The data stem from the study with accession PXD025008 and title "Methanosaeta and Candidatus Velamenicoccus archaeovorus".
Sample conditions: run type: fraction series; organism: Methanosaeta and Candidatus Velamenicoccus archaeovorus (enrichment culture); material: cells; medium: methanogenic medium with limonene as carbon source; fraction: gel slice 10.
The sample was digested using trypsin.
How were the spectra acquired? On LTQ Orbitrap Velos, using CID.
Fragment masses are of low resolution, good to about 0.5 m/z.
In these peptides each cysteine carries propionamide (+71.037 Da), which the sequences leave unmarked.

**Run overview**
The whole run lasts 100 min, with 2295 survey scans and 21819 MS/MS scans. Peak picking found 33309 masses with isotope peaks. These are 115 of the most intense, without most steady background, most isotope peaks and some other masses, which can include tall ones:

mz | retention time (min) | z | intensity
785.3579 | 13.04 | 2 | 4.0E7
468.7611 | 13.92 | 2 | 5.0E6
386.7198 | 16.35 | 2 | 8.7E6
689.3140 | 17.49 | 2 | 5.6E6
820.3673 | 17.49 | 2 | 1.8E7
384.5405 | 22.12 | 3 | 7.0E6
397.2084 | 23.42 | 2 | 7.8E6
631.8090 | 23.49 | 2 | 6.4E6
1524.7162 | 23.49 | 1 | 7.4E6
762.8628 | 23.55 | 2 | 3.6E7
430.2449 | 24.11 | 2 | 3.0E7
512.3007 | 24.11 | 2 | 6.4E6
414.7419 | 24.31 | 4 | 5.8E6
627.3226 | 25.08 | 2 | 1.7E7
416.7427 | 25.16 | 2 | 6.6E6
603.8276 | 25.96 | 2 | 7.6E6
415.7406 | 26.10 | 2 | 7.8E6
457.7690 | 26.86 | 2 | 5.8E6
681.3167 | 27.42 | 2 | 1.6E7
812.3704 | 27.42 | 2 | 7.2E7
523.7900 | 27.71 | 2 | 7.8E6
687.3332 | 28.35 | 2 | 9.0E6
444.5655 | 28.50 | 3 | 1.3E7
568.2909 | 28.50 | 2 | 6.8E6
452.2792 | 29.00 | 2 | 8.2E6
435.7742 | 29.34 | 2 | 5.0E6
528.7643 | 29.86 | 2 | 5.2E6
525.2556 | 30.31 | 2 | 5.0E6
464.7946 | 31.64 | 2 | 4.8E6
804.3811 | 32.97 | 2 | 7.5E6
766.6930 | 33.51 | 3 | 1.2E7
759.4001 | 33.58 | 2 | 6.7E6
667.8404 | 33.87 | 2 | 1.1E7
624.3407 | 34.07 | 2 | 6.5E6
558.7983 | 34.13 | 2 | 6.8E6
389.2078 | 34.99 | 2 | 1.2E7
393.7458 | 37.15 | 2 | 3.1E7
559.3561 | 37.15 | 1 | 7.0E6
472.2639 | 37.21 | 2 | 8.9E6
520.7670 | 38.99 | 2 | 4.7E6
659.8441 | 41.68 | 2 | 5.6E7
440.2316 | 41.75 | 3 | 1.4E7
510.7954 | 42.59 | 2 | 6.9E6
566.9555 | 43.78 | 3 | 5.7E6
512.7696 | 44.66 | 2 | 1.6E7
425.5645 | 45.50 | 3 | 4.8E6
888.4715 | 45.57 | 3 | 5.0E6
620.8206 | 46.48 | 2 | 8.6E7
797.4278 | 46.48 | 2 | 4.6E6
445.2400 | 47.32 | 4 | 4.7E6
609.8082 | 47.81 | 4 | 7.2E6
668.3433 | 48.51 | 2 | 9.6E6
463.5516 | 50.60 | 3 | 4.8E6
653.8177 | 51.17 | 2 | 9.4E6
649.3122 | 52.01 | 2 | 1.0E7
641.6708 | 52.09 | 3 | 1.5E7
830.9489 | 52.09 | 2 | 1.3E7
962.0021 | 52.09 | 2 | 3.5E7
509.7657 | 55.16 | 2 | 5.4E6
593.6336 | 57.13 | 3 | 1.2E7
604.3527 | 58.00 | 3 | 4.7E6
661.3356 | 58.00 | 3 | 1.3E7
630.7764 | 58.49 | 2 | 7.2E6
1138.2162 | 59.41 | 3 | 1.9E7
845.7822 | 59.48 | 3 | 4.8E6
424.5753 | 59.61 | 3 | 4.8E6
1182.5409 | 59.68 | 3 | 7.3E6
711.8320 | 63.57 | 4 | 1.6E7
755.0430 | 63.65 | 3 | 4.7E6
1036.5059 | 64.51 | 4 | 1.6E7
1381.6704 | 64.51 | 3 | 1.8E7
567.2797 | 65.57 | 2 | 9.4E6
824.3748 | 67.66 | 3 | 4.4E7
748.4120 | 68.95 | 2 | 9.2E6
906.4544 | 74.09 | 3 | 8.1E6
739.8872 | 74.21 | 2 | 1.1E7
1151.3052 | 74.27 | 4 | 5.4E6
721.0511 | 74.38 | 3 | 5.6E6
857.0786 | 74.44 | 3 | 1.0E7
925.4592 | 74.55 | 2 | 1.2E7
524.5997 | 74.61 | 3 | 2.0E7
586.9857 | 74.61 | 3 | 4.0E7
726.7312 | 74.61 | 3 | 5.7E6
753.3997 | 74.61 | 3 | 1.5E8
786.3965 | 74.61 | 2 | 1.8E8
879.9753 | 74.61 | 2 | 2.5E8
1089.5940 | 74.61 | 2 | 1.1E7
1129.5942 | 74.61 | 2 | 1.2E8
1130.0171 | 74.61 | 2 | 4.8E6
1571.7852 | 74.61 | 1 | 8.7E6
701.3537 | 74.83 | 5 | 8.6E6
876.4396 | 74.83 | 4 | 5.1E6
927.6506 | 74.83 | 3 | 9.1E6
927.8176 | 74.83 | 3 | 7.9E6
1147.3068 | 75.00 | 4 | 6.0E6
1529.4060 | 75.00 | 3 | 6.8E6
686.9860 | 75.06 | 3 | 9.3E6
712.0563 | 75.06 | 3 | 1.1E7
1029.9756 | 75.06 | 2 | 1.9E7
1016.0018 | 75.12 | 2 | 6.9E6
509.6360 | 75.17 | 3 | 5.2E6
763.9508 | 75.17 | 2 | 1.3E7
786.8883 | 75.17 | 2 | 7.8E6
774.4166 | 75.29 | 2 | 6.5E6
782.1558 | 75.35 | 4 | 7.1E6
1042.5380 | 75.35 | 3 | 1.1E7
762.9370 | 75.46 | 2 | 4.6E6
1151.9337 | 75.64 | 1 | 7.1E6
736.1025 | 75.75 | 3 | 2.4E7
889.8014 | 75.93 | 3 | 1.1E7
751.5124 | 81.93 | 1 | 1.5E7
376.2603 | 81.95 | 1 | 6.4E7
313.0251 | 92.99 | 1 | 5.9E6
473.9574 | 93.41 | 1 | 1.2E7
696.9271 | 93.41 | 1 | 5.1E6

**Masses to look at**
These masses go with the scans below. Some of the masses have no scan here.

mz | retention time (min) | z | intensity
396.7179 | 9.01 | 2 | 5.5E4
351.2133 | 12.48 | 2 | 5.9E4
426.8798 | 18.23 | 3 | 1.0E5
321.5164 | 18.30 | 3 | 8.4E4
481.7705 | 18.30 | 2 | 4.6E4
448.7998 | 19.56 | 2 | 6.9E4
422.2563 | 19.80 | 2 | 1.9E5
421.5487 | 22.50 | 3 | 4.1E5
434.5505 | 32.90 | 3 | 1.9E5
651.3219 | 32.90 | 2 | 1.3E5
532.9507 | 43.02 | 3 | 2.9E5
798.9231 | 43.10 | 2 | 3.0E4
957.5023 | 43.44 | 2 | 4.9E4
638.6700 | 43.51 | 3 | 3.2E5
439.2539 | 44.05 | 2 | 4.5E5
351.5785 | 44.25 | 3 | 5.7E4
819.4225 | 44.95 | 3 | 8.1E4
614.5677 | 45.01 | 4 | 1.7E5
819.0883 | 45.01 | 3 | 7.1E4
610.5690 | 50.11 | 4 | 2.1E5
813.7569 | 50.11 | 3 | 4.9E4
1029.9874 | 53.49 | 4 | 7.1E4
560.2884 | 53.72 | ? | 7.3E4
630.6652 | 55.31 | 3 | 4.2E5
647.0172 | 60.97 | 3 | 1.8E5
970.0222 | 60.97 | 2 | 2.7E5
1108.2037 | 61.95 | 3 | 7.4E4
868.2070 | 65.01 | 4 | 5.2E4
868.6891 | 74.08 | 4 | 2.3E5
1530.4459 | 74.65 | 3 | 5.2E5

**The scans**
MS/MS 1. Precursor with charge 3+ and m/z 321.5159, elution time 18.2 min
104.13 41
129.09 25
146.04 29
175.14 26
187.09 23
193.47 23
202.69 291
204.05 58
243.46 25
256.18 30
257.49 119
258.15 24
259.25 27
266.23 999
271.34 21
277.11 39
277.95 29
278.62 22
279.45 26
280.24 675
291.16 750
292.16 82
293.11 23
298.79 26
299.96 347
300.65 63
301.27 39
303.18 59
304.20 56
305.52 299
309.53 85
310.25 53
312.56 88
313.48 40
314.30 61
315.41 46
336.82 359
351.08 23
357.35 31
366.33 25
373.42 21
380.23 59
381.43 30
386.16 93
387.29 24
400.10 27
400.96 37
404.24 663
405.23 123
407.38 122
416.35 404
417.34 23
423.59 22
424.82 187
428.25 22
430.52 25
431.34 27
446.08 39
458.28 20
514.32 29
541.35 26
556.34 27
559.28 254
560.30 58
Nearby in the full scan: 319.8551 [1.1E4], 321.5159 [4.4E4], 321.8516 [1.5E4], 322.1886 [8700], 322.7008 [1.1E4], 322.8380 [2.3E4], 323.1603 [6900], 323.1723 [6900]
Peak identities:
m/z 204.05: y2 +GK
m/z 291.16: y3 +S
m/z 404.24: y4 +L
m/z 202.69: y4²⁺
m/z 416.35: y8²⁺
m/z 559.28: b5
m/z 280.24: b5²⁺
m/z 336.82: b6²⁺ +L
m/z 407.38: y8-H2O²⁺
m/z 405.23: y4 iso1
m/z 560.30: b5 iso1
Candidate: MKDALLSGK
Estimated probability: 99%
Close rivals: n/a

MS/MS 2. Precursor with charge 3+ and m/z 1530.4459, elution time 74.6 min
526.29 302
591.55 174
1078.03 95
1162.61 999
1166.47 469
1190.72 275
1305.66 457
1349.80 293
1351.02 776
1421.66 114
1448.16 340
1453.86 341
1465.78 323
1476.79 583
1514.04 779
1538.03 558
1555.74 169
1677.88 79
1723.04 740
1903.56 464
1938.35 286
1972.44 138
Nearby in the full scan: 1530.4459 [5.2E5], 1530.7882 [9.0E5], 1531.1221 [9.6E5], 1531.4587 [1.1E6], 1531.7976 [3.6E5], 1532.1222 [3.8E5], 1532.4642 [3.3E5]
Peak identities: no ion series assigned
Candidate: unidentified

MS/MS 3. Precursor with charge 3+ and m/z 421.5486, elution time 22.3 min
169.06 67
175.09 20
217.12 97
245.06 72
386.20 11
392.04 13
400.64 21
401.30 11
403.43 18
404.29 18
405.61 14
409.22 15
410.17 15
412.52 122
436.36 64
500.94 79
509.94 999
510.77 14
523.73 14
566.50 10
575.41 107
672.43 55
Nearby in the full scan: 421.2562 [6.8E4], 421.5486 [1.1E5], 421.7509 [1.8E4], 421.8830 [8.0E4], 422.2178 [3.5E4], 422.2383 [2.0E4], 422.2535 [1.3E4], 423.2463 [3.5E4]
Peak identities:
m/z 175.09: y1 +R
m/z 400.64: y7²⁺
m/z 509.94: y9²⁺ +FA
m/z 575.41: y10²⁺ +M
m/z 245.06: b2 +LM
m/z 217.12: a2
Candidate: LMFATSHTQAR
Estimated probability: 99%
Close rivals: n/a

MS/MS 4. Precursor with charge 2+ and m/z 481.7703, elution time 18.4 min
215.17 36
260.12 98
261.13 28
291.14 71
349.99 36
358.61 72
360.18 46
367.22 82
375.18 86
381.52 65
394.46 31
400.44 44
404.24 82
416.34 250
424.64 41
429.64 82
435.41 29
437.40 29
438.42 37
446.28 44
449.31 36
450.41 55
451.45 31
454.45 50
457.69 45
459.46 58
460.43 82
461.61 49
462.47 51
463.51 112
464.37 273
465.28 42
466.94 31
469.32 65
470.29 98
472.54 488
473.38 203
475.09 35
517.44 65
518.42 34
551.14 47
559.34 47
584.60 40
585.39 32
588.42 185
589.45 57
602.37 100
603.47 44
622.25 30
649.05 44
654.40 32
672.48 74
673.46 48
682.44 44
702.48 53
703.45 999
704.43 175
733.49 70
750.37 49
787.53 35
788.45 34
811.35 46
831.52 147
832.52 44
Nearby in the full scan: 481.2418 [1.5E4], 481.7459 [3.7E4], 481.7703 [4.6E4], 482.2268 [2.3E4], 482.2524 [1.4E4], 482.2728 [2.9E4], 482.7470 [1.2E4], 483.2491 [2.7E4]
The same neutral mass as scan 1, at another charge and at about the same time. Shared peaks include scan 1's b5, y3, y4 and y8²⁺.
Peak identities:
m/z 291.14: y3 +SGK
m/z 404.24: y4 +L
m/z 517.44: y5 +L
m/z 588.42: y6 +A
m/z 703.45: y7 +D
m/z 831.52: y8 +K
m/z 416.34: y8²⁺
m/z 260.12: b2 +MK
m/z 375.18: b3 +D
m/z 446.28: b4 +A
m/z 559.34: b5 +L
m/z 672.48: b6 +L
m/z 654.40: b6-H2O
m/z 472.54: precursor-H2O²⁺
m/z 589.45: y6 iso1
m/z 704.43: y7 iso1
m/z 832.52: y8 iso1
Candidate: MKDALLSGK
Estimated probability: 99%
Close rivals: n/a

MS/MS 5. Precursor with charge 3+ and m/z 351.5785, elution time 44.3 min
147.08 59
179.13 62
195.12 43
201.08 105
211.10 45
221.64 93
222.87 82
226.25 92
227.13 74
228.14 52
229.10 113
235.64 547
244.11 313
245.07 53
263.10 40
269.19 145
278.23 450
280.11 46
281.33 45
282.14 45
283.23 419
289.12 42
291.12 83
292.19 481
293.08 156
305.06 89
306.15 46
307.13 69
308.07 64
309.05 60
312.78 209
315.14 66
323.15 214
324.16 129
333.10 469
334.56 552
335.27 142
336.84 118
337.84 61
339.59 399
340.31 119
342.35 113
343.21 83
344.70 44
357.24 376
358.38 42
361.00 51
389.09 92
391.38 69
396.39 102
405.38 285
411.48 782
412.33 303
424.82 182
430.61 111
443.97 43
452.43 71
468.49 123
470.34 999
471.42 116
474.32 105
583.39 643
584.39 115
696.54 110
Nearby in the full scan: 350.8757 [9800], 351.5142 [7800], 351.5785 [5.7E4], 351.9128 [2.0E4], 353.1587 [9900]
Peak identities:
m/z 147.08: y1 +K
m/z 244.11: y2 +P
m/z 357.24: y3 +L
m/z 179.13: y3²⁺
m/z 696.54: b6
m/z 405.38: b7²⁺ +L
m/z 396.39: b7-H2O²⁺
m/z 235.64: y4²⁺ or b4²⁺
m/z 292.19: y5²⁺ or b5²⁺
m/z 583.39: y5 or b5
m/z 358.38: y3 iso1
Candidate: LRVTLLLPK
Estimated probability: 65%
Close rivals: n/a

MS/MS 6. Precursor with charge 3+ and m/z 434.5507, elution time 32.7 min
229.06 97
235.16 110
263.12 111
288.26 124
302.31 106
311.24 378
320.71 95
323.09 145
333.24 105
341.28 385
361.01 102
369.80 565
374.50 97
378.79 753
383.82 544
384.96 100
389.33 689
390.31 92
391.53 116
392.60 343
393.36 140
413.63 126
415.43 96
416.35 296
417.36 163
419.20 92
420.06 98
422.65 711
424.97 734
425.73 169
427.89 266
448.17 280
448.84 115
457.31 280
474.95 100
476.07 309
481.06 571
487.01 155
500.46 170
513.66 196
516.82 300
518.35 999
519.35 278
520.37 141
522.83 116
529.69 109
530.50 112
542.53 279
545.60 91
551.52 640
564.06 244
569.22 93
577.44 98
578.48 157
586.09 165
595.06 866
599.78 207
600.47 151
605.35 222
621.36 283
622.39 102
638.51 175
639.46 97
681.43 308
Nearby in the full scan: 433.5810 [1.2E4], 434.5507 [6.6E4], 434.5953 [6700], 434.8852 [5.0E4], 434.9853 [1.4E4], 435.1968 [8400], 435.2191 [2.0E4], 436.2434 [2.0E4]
Peak identities:
m/z 389.33: y3 +LEK
m/z 518.35: y4 +E
m/z 681.43: y5 +Y
m/z 341.28: y5²⁺
m/z 522.83: y8²⁺ +FDT
m/z 621.36: b5
m/z 311.24: b5²⁺
m/z 392.60: b6²⁺ +Y
m/z 457.31: b7²⁺ +E
m/z 578.48: b9²⁺ +LE
m/z 390.31: y3 iso1
m/z 519.35: y4 iso1
m/z 622.39: b5 iso1
Candidate: TRFDTYELEK
Estimated probability: 99%
Close rivals: n/a

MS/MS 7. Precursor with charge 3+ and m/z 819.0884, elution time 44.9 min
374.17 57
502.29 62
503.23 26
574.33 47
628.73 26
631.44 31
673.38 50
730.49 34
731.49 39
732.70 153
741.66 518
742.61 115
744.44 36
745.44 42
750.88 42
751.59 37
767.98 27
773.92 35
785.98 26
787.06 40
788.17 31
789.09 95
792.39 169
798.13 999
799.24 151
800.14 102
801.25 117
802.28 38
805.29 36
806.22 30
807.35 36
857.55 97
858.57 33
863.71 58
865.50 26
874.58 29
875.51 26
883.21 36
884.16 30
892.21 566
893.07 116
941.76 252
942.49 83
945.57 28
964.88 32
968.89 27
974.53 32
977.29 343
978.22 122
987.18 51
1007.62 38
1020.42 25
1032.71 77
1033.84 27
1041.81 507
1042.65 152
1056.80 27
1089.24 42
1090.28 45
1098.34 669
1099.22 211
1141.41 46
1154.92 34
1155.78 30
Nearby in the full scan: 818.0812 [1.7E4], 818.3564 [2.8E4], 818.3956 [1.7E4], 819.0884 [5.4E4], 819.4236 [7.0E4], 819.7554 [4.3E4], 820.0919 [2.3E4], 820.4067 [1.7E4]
Peak identities:
m/z 502.29: y4
m/z 631.44: y5 +E
m/z 744.44: y6 +L
m/z 857.55: y7 +L
m/z 741.66: y12²⁺
m/z 892.21: y15²⁺ +GED
m/z 941.76: y16²⁺ +V
m/z 977.29: y17²⁺ +A
m/z 1041.81: y18²⁺ +E
m/z 1098.34: y19²⁺ +L
m/z 374.17: b3 +M[+15.9949]IL
m/z 574.33: b5 +EA
m/z 673.38: b6 +V
m/z 730.49: b7 +G
m/z 974.53: b9 +ED
m/z 732.70: y19³⁺ or y12-H2O²⁺
m/z 858.57: y7 iso1
Candidate: M[+15.9949]ILEAVGEDPKRQDLLETPER
Estimated probability: 99%
Close rivals: n/a

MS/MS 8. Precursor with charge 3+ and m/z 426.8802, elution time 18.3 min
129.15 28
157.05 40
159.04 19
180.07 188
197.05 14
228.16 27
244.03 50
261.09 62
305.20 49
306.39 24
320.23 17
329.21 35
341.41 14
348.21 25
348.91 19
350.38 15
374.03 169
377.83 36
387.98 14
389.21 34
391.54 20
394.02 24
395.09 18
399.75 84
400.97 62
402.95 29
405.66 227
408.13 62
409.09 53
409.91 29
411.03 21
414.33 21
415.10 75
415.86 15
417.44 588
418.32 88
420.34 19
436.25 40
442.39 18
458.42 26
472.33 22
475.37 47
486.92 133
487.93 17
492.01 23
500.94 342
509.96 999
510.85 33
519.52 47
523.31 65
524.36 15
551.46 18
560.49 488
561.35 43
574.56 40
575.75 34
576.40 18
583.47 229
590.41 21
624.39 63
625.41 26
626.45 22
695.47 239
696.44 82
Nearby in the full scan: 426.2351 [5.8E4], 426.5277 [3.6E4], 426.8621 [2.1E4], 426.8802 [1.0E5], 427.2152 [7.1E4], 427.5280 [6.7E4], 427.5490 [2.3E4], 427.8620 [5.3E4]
Relative to scan 3, this peptide measures about 15.99 Da heavier. Shared peaks include scan 3's y9²⁺. Shifted by that mass, divided by the ion's charge: scan 3's b2 to 261.09, y10²⁺ to 583.47.
Peak identities:
m/z 374.03: y3 +QAR
m/z 436.25: y8²⁺
m/z 509.96: y9²⁺ +F
m/z 583.47: y10²⁺ +M[+15.9949]
m/z 261.09: b2 +LM[+15.9949]
m/z 408.13: b3 +F
m/z 500.94: y9-H2O²⁺
Candidate: LM[+15.9949]FATSHTQAR
Estimated probability: 99%
Close rivals: n/a

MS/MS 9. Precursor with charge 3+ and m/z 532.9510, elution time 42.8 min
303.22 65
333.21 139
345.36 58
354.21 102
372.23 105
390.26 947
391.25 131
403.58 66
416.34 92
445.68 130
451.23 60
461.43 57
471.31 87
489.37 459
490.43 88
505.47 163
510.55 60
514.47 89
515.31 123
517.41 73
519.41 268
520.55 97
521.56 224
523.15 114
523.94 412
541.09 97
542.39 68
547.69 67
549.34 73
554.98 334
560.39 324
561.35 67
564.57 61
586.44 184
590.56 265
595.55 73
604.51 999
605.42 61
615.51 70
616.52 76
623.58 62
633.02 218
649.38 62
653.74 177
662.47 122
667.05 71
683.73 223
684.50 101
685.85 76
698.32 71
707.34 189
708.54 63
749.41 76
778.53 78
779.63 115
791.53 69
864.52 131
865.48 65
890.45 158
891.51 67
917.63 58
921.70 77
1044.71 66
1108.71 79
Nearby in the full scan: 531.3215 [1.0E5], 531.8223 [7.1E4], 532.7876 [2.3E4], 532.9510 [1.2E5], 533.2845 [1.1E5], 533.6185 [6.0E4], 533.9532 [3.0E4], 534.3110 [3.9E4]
Peak identities:
m/z 333.21: y3 +TGR
m/z 390.26: y4 +G
m/z 489.37: y5 +V
m/z 560.39: y6 +A
m/z 707.34: y7 +F
m/z 662.47: b6
m/z 791.53: b7 +E
m/z 890.45: b8 +V
m/z 445.68: b8²⁺
m/z 519.41: b9²⁺ +F
m/z 1108.71: b10 +A
m/z 554.98: b10²⁺
m/z 604.51: b11²⁺ +V
m/z 633.02: b12²⁺ +G
m/z 683.73: b13²⁺ +T
m/z 372.23: y4-H2O
m/z 542.39: y6-H2O
m/z 354.21: y7²⁺ or b3-NH3
m/z 471.31: y5-H2O or a5
m/z 391.25: y4 iso1
m/z 490.43: y5 iso1
m/z 561.35: y6 iso1
m/z 891.51: b8 iso1
Candidate: LKEAGYEVFAVGTGR
Estimated probability: 99%
Close rivals: n/a

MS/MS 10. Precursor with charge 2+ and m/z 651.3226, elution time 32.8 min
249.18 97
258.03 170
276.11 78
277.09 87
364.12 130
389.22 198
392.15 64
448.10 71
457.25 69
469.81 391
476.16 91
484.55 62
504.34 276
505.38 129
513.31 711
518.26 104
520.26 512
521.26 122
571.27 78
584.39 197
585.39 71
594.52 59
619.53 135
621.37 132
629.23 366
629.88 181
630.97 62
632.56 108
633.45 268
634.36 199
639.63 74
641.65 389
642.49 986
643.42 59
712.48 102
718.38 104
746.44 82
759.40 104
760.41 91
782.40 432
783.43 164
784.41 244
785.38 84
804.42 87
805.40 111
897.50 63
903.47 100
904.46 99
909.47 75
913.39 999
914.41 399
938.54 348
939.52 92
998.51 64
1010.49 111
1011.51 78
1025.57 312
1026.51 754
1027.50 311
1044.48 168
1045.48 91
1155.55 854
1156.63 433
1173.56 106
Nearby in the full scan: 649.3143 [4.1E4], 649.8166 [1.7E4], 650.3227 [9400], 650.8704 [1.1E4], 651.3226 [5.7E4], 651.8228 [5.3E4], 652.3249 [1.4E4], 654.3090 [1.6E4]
Same neutral mass as scan 6, at another charge and at about the same time. Recurring here: that scan's b5, b7²⁺, y3 and y4.
Peak identities:
m/z 276.11: y2 +EK
m/z 389.22: y3 +L
m/z 518.26: y4 +E
m/z 782.40: y6 +TY
m/z 897.50: y7 +D
m/z 1044.48: y8 +F
m/z 258.03: b2 +TR
m/z 520.26: b4 +FD
m/z 621.37: b5 +T
m/z 784.41: b6 +Y
m/z 913.39: b7 +E
m/z 457.25: b7²⁺
m/z 1026.51: b8 +L
m/z 1155.55: b9 +E
m/z 998.51: a8
m/z 642.49: precursor-H2O²⁺
m/z 521.26: b4 iso1
m/z 783.43: y6 iso1
m/z 785.38: b6 iso1
m/z 914.41: b7 iso1
m/z 1027.50: b8 iso1
m/z 1045.48: y8 iso1
m/z 1156.63: b9 iso1
Candidate: TRFDTYELEK
Estimated probability: 99%
Close rivals: n/a

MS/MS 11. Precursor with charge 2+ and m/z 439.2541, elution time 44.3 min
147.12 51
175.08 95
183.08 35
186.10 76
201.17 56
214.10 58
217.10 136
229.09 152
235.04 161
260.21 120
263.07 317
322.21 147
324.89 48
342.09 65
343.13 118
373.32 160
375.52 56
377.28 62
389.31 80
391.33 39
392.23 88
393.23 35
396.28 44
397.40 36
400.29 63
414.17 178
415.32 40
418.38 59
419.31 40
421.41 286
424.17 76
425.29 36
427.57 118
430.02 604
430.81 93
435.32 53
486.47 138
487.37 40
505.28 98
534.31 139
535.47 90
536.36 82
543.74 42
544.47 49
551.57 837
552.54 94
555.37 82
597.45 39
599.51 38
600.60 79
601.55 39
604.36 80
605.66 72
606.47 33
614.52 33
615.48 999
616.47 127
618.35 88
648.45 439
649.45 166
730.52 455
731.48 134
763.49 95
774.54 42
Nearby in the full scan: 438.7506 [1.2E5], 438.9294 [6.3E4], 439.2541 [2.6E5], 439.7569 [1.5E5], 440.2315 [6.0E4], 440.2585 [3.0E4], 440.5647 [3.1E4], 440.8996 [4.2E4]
Peak identities:
m/z 147.12: y1 +K
m/z 260.21: y2 +L
m/z 373.32: y3 +I
m/z 486.47: y4 +I
m/z 615.48: y5 +E
m/z 730.52: y6 +D
m/z 263.07: b2 +FD
m/z 392.23: b3 +E
m/z 505.28: b4 +I
m/z 618.35: b5 +I
m/z 597.45: y5-H2O
m/z 430.02: precursor-H2O²⁺
m/z 616.47: y5 iso1
Candidate: FDEIILK
Estimated probability: 99%
Close rivals: n/a

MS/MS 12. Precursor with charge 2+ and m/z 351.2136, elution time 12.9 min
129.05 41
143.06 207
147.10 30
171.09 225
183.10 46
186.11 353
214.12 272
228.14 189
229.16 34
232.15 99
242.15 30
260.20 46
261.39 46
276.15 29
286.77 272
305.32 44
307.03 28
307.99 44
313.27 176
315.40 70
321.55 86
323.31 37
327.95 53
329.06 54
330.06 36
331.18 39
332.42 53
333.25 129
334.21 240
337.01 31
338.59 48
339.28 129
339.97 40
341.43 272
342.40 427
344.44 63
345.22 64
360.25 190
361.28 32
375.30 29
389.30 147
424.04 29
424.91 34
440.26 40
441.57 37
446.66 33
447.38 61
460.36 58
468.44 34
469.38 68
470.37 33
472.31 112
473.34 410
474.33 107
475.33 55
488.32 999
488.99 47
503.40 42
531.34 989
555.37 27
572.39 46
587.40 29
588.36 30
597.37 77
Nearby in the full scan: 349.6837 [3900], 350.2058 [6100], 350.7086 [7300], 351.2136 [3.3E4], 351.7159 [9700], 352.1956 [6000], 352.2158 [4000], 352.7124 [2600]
Peak identities:
m/z 147.10: y1 +K
m/z 276.15: y2 +E
m/z 389.30: y3 +L
m/z 460.36: y4 +A
m/z 531.34: y5 +A
m/z 171.09: b2 +AV
m/z 242.15: b3 +A
m/z 313.27: b4 +A
m/z 555.37: b6 +LE
m/z 143.06: a2
m/z 214.12: a3
m/z 342.40: precursor-H2O²⁺
Candidate: AVAALEK
Estimated probability: 90%
Close rivals: n/a

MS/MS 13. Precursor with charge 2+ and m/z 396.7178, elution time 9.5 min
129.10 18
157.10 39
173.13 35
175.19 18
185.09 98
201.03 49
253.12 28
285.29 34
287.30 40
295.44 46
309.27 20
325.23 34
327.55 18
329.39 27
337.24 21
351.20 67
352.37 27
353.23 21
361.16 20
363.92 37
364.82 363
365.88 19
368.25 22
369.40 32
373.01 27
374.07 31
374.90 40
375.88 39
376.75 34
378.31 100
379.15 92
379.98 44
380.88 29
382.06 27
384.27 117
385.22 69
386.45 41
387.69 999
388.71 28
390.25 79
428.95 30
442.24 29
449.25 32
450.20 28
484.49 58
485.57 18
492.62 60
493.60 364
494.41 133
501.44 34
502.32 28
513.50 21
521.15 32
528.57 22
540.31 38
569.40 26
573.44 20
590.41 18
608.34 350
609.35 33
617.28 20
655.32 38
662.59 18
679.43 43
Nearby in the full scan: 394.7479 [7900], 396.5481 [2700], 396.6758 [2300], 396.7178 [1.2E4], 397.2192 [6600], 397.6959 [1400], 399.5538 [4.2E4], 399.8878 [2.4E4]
Peak identities:
m/z 351.20: y3 +GM[+15.9949]K
m/z 608.34: y6 +SAV
m/z 679.43: y7 +A
m/z 185.09: b2 +IA
m/z 442.24: b5 +SAV
m/z 325.23: b4-H2O
m/z 157.10: a2
m/z 387.69: precursor-H2O²⁺
m/z 609.35: y6 iso1
Candidate: IASAVGM[+15.9949]K
Estimated probability: 75%
Close rivals: n/a

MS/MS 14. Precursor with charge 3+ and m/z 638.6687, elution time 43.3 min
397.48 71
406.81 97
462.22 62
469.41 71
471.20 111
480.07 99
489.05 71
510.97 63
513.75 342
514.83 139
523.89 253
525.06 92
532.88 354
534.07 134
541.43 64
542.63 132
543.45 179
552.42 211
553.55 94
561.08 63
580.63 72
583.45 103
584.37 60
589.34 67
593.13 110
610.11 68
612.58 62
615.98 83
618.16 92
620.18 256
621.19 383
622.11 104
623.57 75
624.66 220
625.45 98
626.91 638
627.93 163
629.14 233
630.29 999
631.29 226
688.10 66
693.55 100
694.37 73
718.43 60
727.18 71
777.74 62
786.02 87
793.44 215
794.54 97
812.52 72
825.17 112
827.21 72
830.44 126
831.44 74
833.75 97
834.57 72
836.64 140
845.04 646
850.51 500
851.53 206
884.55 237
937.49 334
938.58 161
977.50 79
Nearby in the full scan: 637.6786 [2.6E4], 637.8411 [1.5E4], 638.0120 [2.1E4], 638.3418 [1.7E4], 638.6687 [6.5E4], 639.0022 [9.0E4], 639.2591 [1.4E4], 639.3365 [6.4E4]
Peak identities:
m/z 462.22: y4
m/z 630.29: y6 +PA
m/z 793.44: y7 +Y
m/z 850.51: y8 +G
m/z 937.49: y9 +S
m/z 469.41: y9²⁺
m/z 541.43: b5
m/z 830.44: b8 +TTS
m/z 977.50: b9 +F
m/z 532.88: b10²⁺ +S
m/z 884.55: b17²⁺
m/z 812.52: b8-H2O
m/z 523.89: b10-H2O²⁺
m/z 552.42: b11-H2O²⁺
m/z 631.29: y6 iso1
m/z 794.54: y7 iso1
m/z 831.44: b8 iso1
m/z 851.53: y8 iso1
m/z 938.58: y9 iso1
Candidate: GRVEVTTSFSGYPATLTK
Estimated probability: 99%
Close rivals: n/a

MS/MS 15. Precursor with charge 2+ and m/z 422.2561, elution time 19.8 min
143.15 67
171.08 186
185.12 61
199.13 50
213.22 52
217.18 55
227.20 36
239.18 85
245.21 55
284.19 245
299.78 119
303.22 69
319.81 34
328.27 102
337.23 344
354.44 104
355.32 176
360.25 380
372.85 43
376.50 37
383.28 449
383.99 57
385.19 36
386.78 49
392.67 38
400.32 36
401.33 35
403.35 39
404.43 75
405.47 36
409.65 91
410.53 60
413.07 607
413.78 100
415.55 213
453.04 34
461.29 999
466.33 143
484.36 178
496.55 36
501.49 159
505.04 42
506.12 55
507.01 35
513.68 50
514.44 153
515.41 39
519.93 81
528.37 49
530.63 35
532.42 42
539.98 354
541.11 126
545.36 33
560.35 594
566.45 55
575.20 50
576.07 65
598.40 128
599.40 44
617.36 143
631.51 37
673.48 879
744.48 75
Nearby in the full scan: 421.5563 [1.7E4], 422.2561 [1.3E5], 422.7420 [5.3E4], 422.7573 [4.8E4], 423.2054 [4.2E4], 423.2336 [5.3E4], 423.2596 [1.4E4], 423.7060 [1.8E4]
Peak identities:
m/z 303.22: y3 +GAR
m/z 360.25: y4 +G
m/z 461.29: y5 +T
m/z 560.35: y6 +V
m/z 673.48: y7 +L
m/z 337.23: y7²⁺
m/z 744.48: y8 +A
m/z 171.08: b2 +VA
m/z 284.19: b3 +L
m/z 383.28: b4 +V
m/z 484.36: b5 +T
m/z 598.40: b7 +GG
m/z 328.27: y7-H2O²⁺
m/z 466.33: b5-H2O
m/z 143.15: a2
m/z 355.32: a4
m/z 413.07: precursor-H2O²⁺
m/z 599.40: b7 iso1
Candidate: VALVTGGAR
Estimated probability: 99%
Close rivals: n/a

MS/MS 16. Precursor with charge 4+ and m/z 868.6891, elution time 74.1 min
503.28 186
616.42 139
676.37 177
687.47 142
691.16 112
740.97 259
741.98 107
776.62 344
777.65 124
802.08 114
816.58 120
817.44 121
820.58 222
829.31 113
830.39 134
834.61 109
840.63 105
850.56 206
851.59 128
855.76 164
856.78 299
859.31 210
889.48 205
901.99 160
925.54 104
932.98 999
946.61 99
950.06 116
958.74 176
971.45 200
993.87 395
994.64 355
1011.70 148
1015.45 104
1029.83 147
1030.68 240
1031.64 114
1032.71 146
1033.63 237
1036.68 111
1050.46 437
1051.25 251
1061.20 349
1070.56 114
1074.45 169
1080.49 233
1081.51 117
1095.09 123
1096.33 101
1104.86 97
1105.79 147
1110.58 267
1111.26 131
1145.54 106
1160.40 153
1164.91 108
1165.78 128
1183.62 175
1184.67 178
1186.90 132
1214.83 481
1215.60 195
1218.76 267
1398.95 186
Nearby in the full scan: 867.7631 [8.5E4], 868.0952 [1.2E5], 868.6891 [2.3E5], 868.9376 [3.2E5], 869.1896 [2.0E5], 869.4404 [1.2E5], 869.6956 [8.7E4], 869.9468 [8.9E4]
Peak identities:
m/z 676.37: y6
m/z 889.48: y8 +NV
m/z 1036.68: y9 +F
m/z 1011.70: b19²⁺
m/z 1061.20: b20²⁺ +V
m/z 1110.58: b21²⁺ +V
m/z 1218.76: b23²⁺ +SE
m/z 1398.95: b26²⁺ +FNV
m/z 932.98: b26³⁺
Candidate: ASSAAVGKIEFFDVLTDRNVVSEFNVDPTESK
Estimated probability: 35%
Close rivals: n/a

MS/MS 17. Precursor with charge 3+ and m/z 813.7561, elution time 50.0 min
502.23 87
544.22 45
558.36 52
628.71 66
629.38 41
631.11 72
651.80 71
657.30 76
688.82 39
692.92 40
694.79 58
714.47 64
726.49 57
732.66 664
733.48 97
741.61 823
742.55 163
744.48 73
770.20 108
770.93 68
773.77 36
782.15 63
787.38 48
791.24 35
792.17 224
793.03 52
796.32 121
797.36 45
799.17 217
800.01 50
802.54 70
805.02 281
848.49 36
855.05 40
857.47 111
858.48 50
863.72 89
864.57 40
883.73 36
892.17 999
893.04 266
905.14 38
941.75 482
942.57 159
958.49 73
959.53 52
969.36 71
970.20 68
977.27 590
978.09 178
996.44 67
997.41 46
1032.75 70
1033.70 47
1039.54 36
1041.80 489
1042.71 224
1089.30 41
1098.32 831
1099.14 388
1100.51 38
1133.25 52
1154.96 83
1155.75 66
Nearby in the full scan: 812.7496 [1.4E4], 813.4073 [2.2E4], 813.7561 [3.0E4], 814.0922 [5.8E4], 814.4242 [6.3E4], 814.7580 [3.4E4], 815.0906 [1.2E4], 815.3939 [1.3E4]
Relative to scan 7, the neutral mass is about 16.00 Da lighter. The peaks in common include scan 7's y6, y7, y12²⁺, y15²⁺, y16²⁺, y17²⁺, y18²⁺ and y19²⁺. Moved by the same mass: scan 7's b5 to 558.36, b6 to 657.30, b7 to 714.47, b9 to 958.49.
Peak identities:
m/z 502.23: y4
m/z 744.48: y6 +LE
m/z 857.47: y7 +L
m/z 1100.51: y9 +QD
m/z 692.92: y11²⁺ +KR
m/z 741.61: y12²⁺ +P
m/z 799.17: y13²⁺ +D
m/z 863.72: y14²⁺ +E
m/z 892.17: y15²⁺ +G
m/z 941.75: y16²⁺ +V
m/z 977.27: y17²⁺ +A
m/z 1041.80: y18²⁺ +E
m/z 1098.32: y19²⁺ +L
m/z 732.66: y19³⁺
m/z 1154.96: y20²⁺ +I
m/z 770.20: y20³⁺
m/z 558.36: b5
m/z 657.30: b6 +V
m/z 714.47: b7 +G
m/z 958.49: b9 +ED
m/z 792.17: b14²⁺
m/z 848.49: b15²⁺ +L
m/z 905.14: b16²⁺ +L
m/z 1133.25: b20²⁺
m/z 858.48: y7 iso1
m/z 959.53: b9 iso1
Candidate: MILEAVGEDPKRQDLLETPER
Estimated probability: 99%
Close rivals: n/a

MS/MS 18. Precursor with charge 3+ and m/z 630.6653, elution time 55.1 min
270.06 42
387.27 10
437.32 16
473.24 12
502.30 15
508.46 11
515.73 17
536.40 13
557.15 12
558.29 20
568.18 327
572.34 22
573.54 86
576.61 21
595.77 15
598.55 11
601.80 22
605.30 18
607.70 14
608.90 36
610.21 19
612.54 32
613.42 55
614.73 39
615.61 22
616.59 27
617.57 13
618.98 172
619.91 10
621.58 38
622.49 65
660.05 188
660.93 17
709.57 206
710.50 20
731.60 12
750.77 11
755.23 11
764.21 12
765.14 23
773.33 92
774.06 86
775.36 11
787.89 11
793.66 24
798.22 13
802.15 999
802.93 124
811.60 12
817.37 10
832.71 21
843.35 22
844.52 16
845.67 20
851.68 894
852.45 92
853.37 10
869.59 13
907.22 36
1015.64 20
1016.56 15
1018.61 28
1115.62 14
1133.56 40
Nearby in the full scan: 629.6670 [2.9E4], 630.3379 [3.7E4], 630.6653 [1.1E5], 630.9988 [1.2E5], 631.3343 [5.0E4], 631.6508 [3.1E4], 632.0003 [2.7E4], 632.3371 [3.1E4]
Peak identities:
m/z 616.59: y10²⁺
m/z 660.05: y11²⁺ +S
m/z 709.57: y12²⁺ +V
m/z 773.33: y13²⁺ +Q
m/z 802.15: y14²⁺ +G
m/z 851.68: y15²⁺ +V
m/z 568.18: y15³⁺
m/z 601.80: y16³⁺ +T
m/z 572.34: b6
m/z 270.06: b3-H2O
Candidate: STVGQVSLDELLSEREK
Estimated probability: 99%
Close rivals: n/a

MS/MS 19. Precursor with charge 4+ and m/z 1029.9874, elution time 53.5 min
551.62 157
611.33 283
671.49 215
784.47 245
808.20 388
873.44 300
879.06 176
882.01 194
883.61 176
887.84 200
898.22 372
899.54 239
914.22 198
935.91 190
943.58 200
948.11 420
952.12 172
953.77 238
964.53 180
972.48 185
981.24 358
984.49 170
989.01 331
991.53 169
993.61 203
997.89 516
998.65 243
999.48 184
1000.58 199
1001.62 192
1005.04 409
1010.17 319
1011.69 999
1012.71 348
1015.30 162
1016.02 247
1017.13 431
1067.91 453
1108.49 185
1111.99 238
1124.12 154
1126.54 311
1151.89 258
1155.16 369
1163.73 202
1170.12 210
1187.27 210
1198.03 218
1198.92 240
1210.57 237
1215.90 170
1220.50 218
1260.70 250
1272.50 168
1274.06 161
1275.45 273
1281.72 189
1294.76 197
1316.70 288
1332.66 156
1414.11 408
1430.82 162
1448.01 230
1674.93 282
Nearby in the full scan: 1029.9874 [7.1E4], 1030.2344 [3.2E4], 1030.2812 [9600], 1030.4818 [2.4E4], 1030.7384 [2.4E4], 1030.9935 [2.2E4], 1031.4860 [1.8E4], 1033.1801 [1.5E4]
Peak identities:
m/z 1015.30: y8
m/z 1260.70: y10 +CA
m/z 887.84: y15²⁺
m/z 899.54: b9
m/z 993.61: b18²⁺
m/z 984.49: b18-H2O²⁺ or a10
Candidate: ANAETVAEIIEKFKAQELEEVTVENACAQHGCHPHE
Estimated probability: 65%
Close rivals: n/a

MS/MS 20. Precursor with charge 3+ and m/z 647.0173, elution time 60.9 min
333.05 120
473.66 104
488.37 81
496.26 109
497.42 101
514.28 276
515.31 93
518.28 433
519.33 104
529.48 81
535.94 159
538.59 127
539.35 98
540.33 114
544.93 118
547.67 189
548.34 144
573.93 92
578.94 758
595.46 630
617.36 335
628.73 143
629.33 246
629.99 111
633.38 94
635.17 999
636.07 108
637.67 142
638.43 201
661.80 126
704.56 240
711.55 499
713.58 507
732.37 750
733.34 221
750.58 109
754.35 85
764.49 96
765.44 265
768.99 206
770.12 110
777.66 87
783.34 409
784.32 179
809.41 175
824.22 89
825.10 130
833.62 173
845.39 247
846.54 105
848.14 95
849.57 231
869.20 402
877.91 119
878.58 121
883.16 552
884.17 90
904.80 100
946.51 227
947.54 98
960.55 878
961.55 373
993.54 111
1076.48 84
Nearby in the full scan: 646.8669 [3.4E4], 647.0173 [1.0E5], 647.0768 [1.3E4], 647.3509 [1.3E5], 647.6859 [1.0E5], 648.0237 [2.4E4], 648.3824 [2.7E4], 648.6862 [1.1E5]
Peak identities:
m/z 518.28: y4
m/z 617.36: y5 +V
m/z 732.37: y6 +D
m/z 845.39: y7 +L
m/z 946.51: y8 +T
m/z 578.94: y10²⁺ +PL
m/z 629.33: y11²⁺ +T
m/z 713.58: y13²⁺ +PA
m/z 877.91: y16²⁺ +SIE
m/z 514.28: b5
m/z 783.34: b8 +PAT
m/z 993.54: b10 +PL
m/z 661.80: b13²⁺ +TLD
m/z 711.55: b14²⁺ +V
m/z 833.62: b16²⁺ +DE
m/z 883.16: b17²⁺ +V
m/z 496.26: b5-H2O
m/z 765.44: b8-H2O
m/z 595.46: b12-H2O²⁺
m/z 768.99: b15²⁺ or y14-H2O²⁺
m/z 515.31: b5 iso1
m/z 519.33: y4 iso1
m/z 733.34: y6 iso1
m/z 784.32: b8 iso1
m/z 846.54: y7 iso1
m/z 947.54: y8 iso1
Candidate: IASIEPATPLTLDVDEVR
Estimated probability: 99%
Close rivals: n/a

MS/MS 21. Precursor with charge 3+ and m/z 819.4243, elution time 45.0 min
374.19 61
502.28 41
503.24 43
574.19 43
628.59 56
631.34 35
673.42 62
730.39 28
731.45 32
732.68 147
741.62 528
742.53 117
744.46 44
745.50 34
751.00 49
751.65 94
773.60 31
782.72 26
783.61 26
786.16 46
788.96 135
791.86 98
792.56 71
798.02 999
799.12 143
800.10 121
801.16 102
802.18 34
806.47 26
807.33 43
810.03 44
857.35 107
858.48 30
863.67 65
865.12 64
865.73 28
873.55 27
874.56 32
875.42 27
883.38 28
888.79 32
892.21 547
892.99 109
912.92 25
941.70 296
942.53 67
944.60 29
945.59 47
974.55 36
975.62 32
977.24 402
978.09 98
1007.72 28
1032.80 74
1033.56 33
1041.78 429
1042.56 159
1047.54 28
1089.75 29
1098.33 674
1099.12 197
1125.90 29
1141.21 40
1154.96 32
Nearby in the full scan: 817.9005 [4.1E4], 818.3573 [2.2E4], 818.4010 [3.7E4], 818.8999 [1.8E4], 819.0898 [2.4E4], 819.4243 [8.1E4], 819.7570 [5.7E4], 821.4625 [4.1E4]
Peak identities:
m/z 502.28: y4
m/z 631.34: y5 +E
m/z 744.46: y6 +L
m/z 857.35: y7 +L
m/z 741.62: y12²⁺
m/z 863.67: y14²⁺ +ED
m/z 892.21: y15²⁺ +G
m/z 941.70: y16²⁺ +V
m/z 977.24: y17²⁺ +A
m/z 1041.78: y18²⁺ +E
m/z 1098.33: y19²⁺ +L
m/z 374.19: b3 +M[+15.9949]IL
m/z 503.24: b4 +E
m/z 574.19: b5 +A
m/z 673.42: b6 +V
m/z 730.39: b7 +G
m/z 974.55: b9 +ED
m/z 1141.21: b20²⁺
m/z 732.68: y19³⁺ or y12-H2O²⁺
m/z 858.48: y7 iso1
Candidate: M[+15.9949]ILEAVGEDPKRQDLLETPER with an M+1 precursor
Estimated probability: 99%
Close rivals: n/a

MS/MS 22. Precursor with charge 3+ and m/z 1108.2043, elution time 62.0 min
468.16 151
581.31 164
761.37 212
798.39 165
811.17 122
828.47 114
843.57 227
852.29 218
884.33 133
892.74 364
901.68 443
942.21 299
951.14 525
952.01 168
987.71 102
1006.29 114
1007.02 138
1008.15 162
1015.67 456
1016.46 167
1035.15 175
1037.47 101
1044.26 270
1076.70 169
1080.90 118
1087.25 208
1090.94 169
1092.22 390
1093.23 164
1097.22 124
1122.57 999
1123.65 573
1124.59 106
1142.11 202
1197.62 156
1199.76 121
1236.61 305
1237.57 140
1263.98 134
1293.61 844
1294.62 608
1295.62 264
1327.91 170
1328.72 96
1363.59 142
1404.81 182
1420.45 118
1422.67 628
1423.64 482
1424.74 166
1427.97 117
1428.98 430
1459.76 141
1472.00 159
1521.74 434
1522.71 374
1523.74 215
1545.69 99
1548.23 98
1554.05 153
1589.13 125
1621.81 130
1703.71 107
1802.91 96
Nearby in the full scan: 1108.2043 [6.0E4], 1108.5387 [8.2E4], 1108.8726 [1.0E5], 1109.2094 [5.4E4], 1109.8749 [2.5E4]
Peak identities:
m/z 468.16: y4
m/z 581.31: y5 +I
m/z 1122.57: y10
m/z 1236.61: y11 +N
m/z 1293.61: y12 +G
m/z 1422.67: y13 +E
m/z 1521.74: y14 +V
m/z 761.37: y14²⁺
m/z 811.17: y15²⁺ +V
m/z 1006.29: y19²⁺
m/z 1327.91: y25²⁺
m/z 1548.23: y29²⁺
m/z 798.39: b7
m/z 1197.62: b11
m/z 1459.76: b13 +DF
m/z 852.29: b16²⁺ +DGA
m/z 901.68: b17²⁺ +V
m/z 951.14: b18²⁺ +V
m/z 1015.67: b19²⁺ +E
m/z 1044.26: b20²⁺ +G
m/z 1472.00: b28²⁺
m/z 942.21: b18-H2O²⁺
m/z 1035.15: b20-H2O²⁺
m/z 1092.22: b21-H2O²⁺
m/z 1363.59: y26²⁺ or b26-NH3²⁺
m/z 1123.65: y10 iso1
m/z 1237.57: y11 iso1
m/z 1294.62: y12 iso1
m/z 1423.64: y13 iso1
m/z 1522.71: y14 iso1
Candidate: QVQELAEKN[+0.9840]GVDFDGAVVEGNPSDEIISYAK
Estimated probability: 80%
Close rivals: n/a

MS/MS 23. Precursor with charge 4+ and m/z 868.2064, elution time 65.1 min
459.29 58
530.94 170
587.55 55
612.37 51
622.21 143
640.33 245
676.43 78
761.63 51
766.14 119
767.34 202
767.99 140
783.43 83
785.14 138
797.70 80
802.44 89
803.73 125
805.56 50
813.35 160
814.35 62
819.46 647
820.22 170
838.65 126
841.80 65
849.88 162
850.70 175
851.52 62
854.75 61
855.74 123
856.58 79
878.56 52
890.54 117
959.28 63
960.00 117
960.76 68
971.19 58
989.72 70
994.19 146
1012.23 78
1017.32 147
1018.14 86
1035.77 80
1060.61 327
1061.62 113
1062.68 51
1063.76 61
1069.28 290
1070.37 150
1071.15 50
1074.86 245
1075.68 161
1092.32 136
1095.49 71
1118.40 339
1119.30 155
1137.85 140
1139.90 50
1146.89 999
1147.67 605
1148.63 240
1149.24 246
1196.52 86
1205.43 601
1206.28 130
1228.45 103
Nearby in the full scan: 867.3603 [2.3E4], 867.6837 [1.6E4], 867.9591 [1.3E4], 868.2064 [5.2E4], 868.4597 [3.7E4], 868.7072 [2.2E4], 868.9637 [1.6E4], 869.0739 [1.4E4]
Peak identities: no ion series assigned
Candidate: no confident match

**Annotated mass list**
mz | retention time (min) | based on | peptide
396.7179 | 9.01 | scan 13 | IASAVGM[+15.9949]K (uncertain)
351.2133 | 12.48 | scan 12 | AVAALEK
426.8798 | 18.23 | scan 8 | LM[+15.9949]FATSHTQAR
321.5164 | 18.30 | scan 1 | MKDALLSGK
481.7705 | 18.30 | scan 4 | MKDALLSGK
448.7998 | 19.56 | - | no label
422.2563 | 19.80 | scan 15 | VALVTGGAR
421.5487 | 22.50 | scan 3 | LMFATSHTQAR
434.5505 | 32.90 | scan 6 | TRFDTYELEK
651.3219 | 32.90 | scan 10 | TRFDTYELEK
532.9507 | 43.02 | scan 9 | LKEAGYEVFAVGTGR
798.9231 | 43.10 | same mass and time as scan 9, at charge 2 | LKEAGYEVFAVGTGR
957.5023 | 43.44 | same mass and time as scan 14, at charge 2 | GRVEVTTSFSGYPATLTK
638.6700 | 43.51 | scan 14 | GRVEVTTSFSGYPATLTK
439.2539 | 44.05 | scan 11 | FDEIILK
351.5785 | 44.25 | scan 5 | LRVTLLLPK (uncertain)
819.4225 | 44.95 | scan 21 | M[+15.9949]ILEAVGEDPKRQDLLETPER with an M+1 precursor
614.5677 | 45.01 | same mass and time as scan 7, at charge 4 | M[+15.9949]ILEAVGEDPKRQDLLETPER
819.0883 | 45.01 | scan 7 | M[+15.9949]ILEAVGEDPKRQDLLETPER
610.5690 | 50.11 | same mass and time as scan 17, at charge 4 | MILEAVGEDPKRQDLLETPER
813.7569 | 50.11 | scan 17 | MILEAVGEDPKRQDLLETPER
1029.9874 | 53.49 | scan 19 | ANAETVAEIIEKFKAQELEEVTVENACAQHGCHPHE (uncertain)
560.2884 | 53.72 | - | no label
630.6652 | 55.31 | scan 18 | STVGQVSLDELLSEREK
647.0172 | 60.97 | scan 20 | IASIEPATPLTLDVDEVR
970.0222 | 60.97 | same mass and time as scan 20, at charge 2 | IASIEPATPLTLDVDEVR
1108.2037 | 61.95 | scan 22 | QVQELAEKN[+0.9840]GVDFDGAVVEGNPSDEIISYAK (uncertain)
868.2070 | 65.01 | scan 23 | no label
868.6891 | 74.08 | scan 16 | ASSAAVGKIEFFDVLTDRNVVSEFNVDPTESK (only a guess)
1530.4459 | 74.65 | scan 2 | no label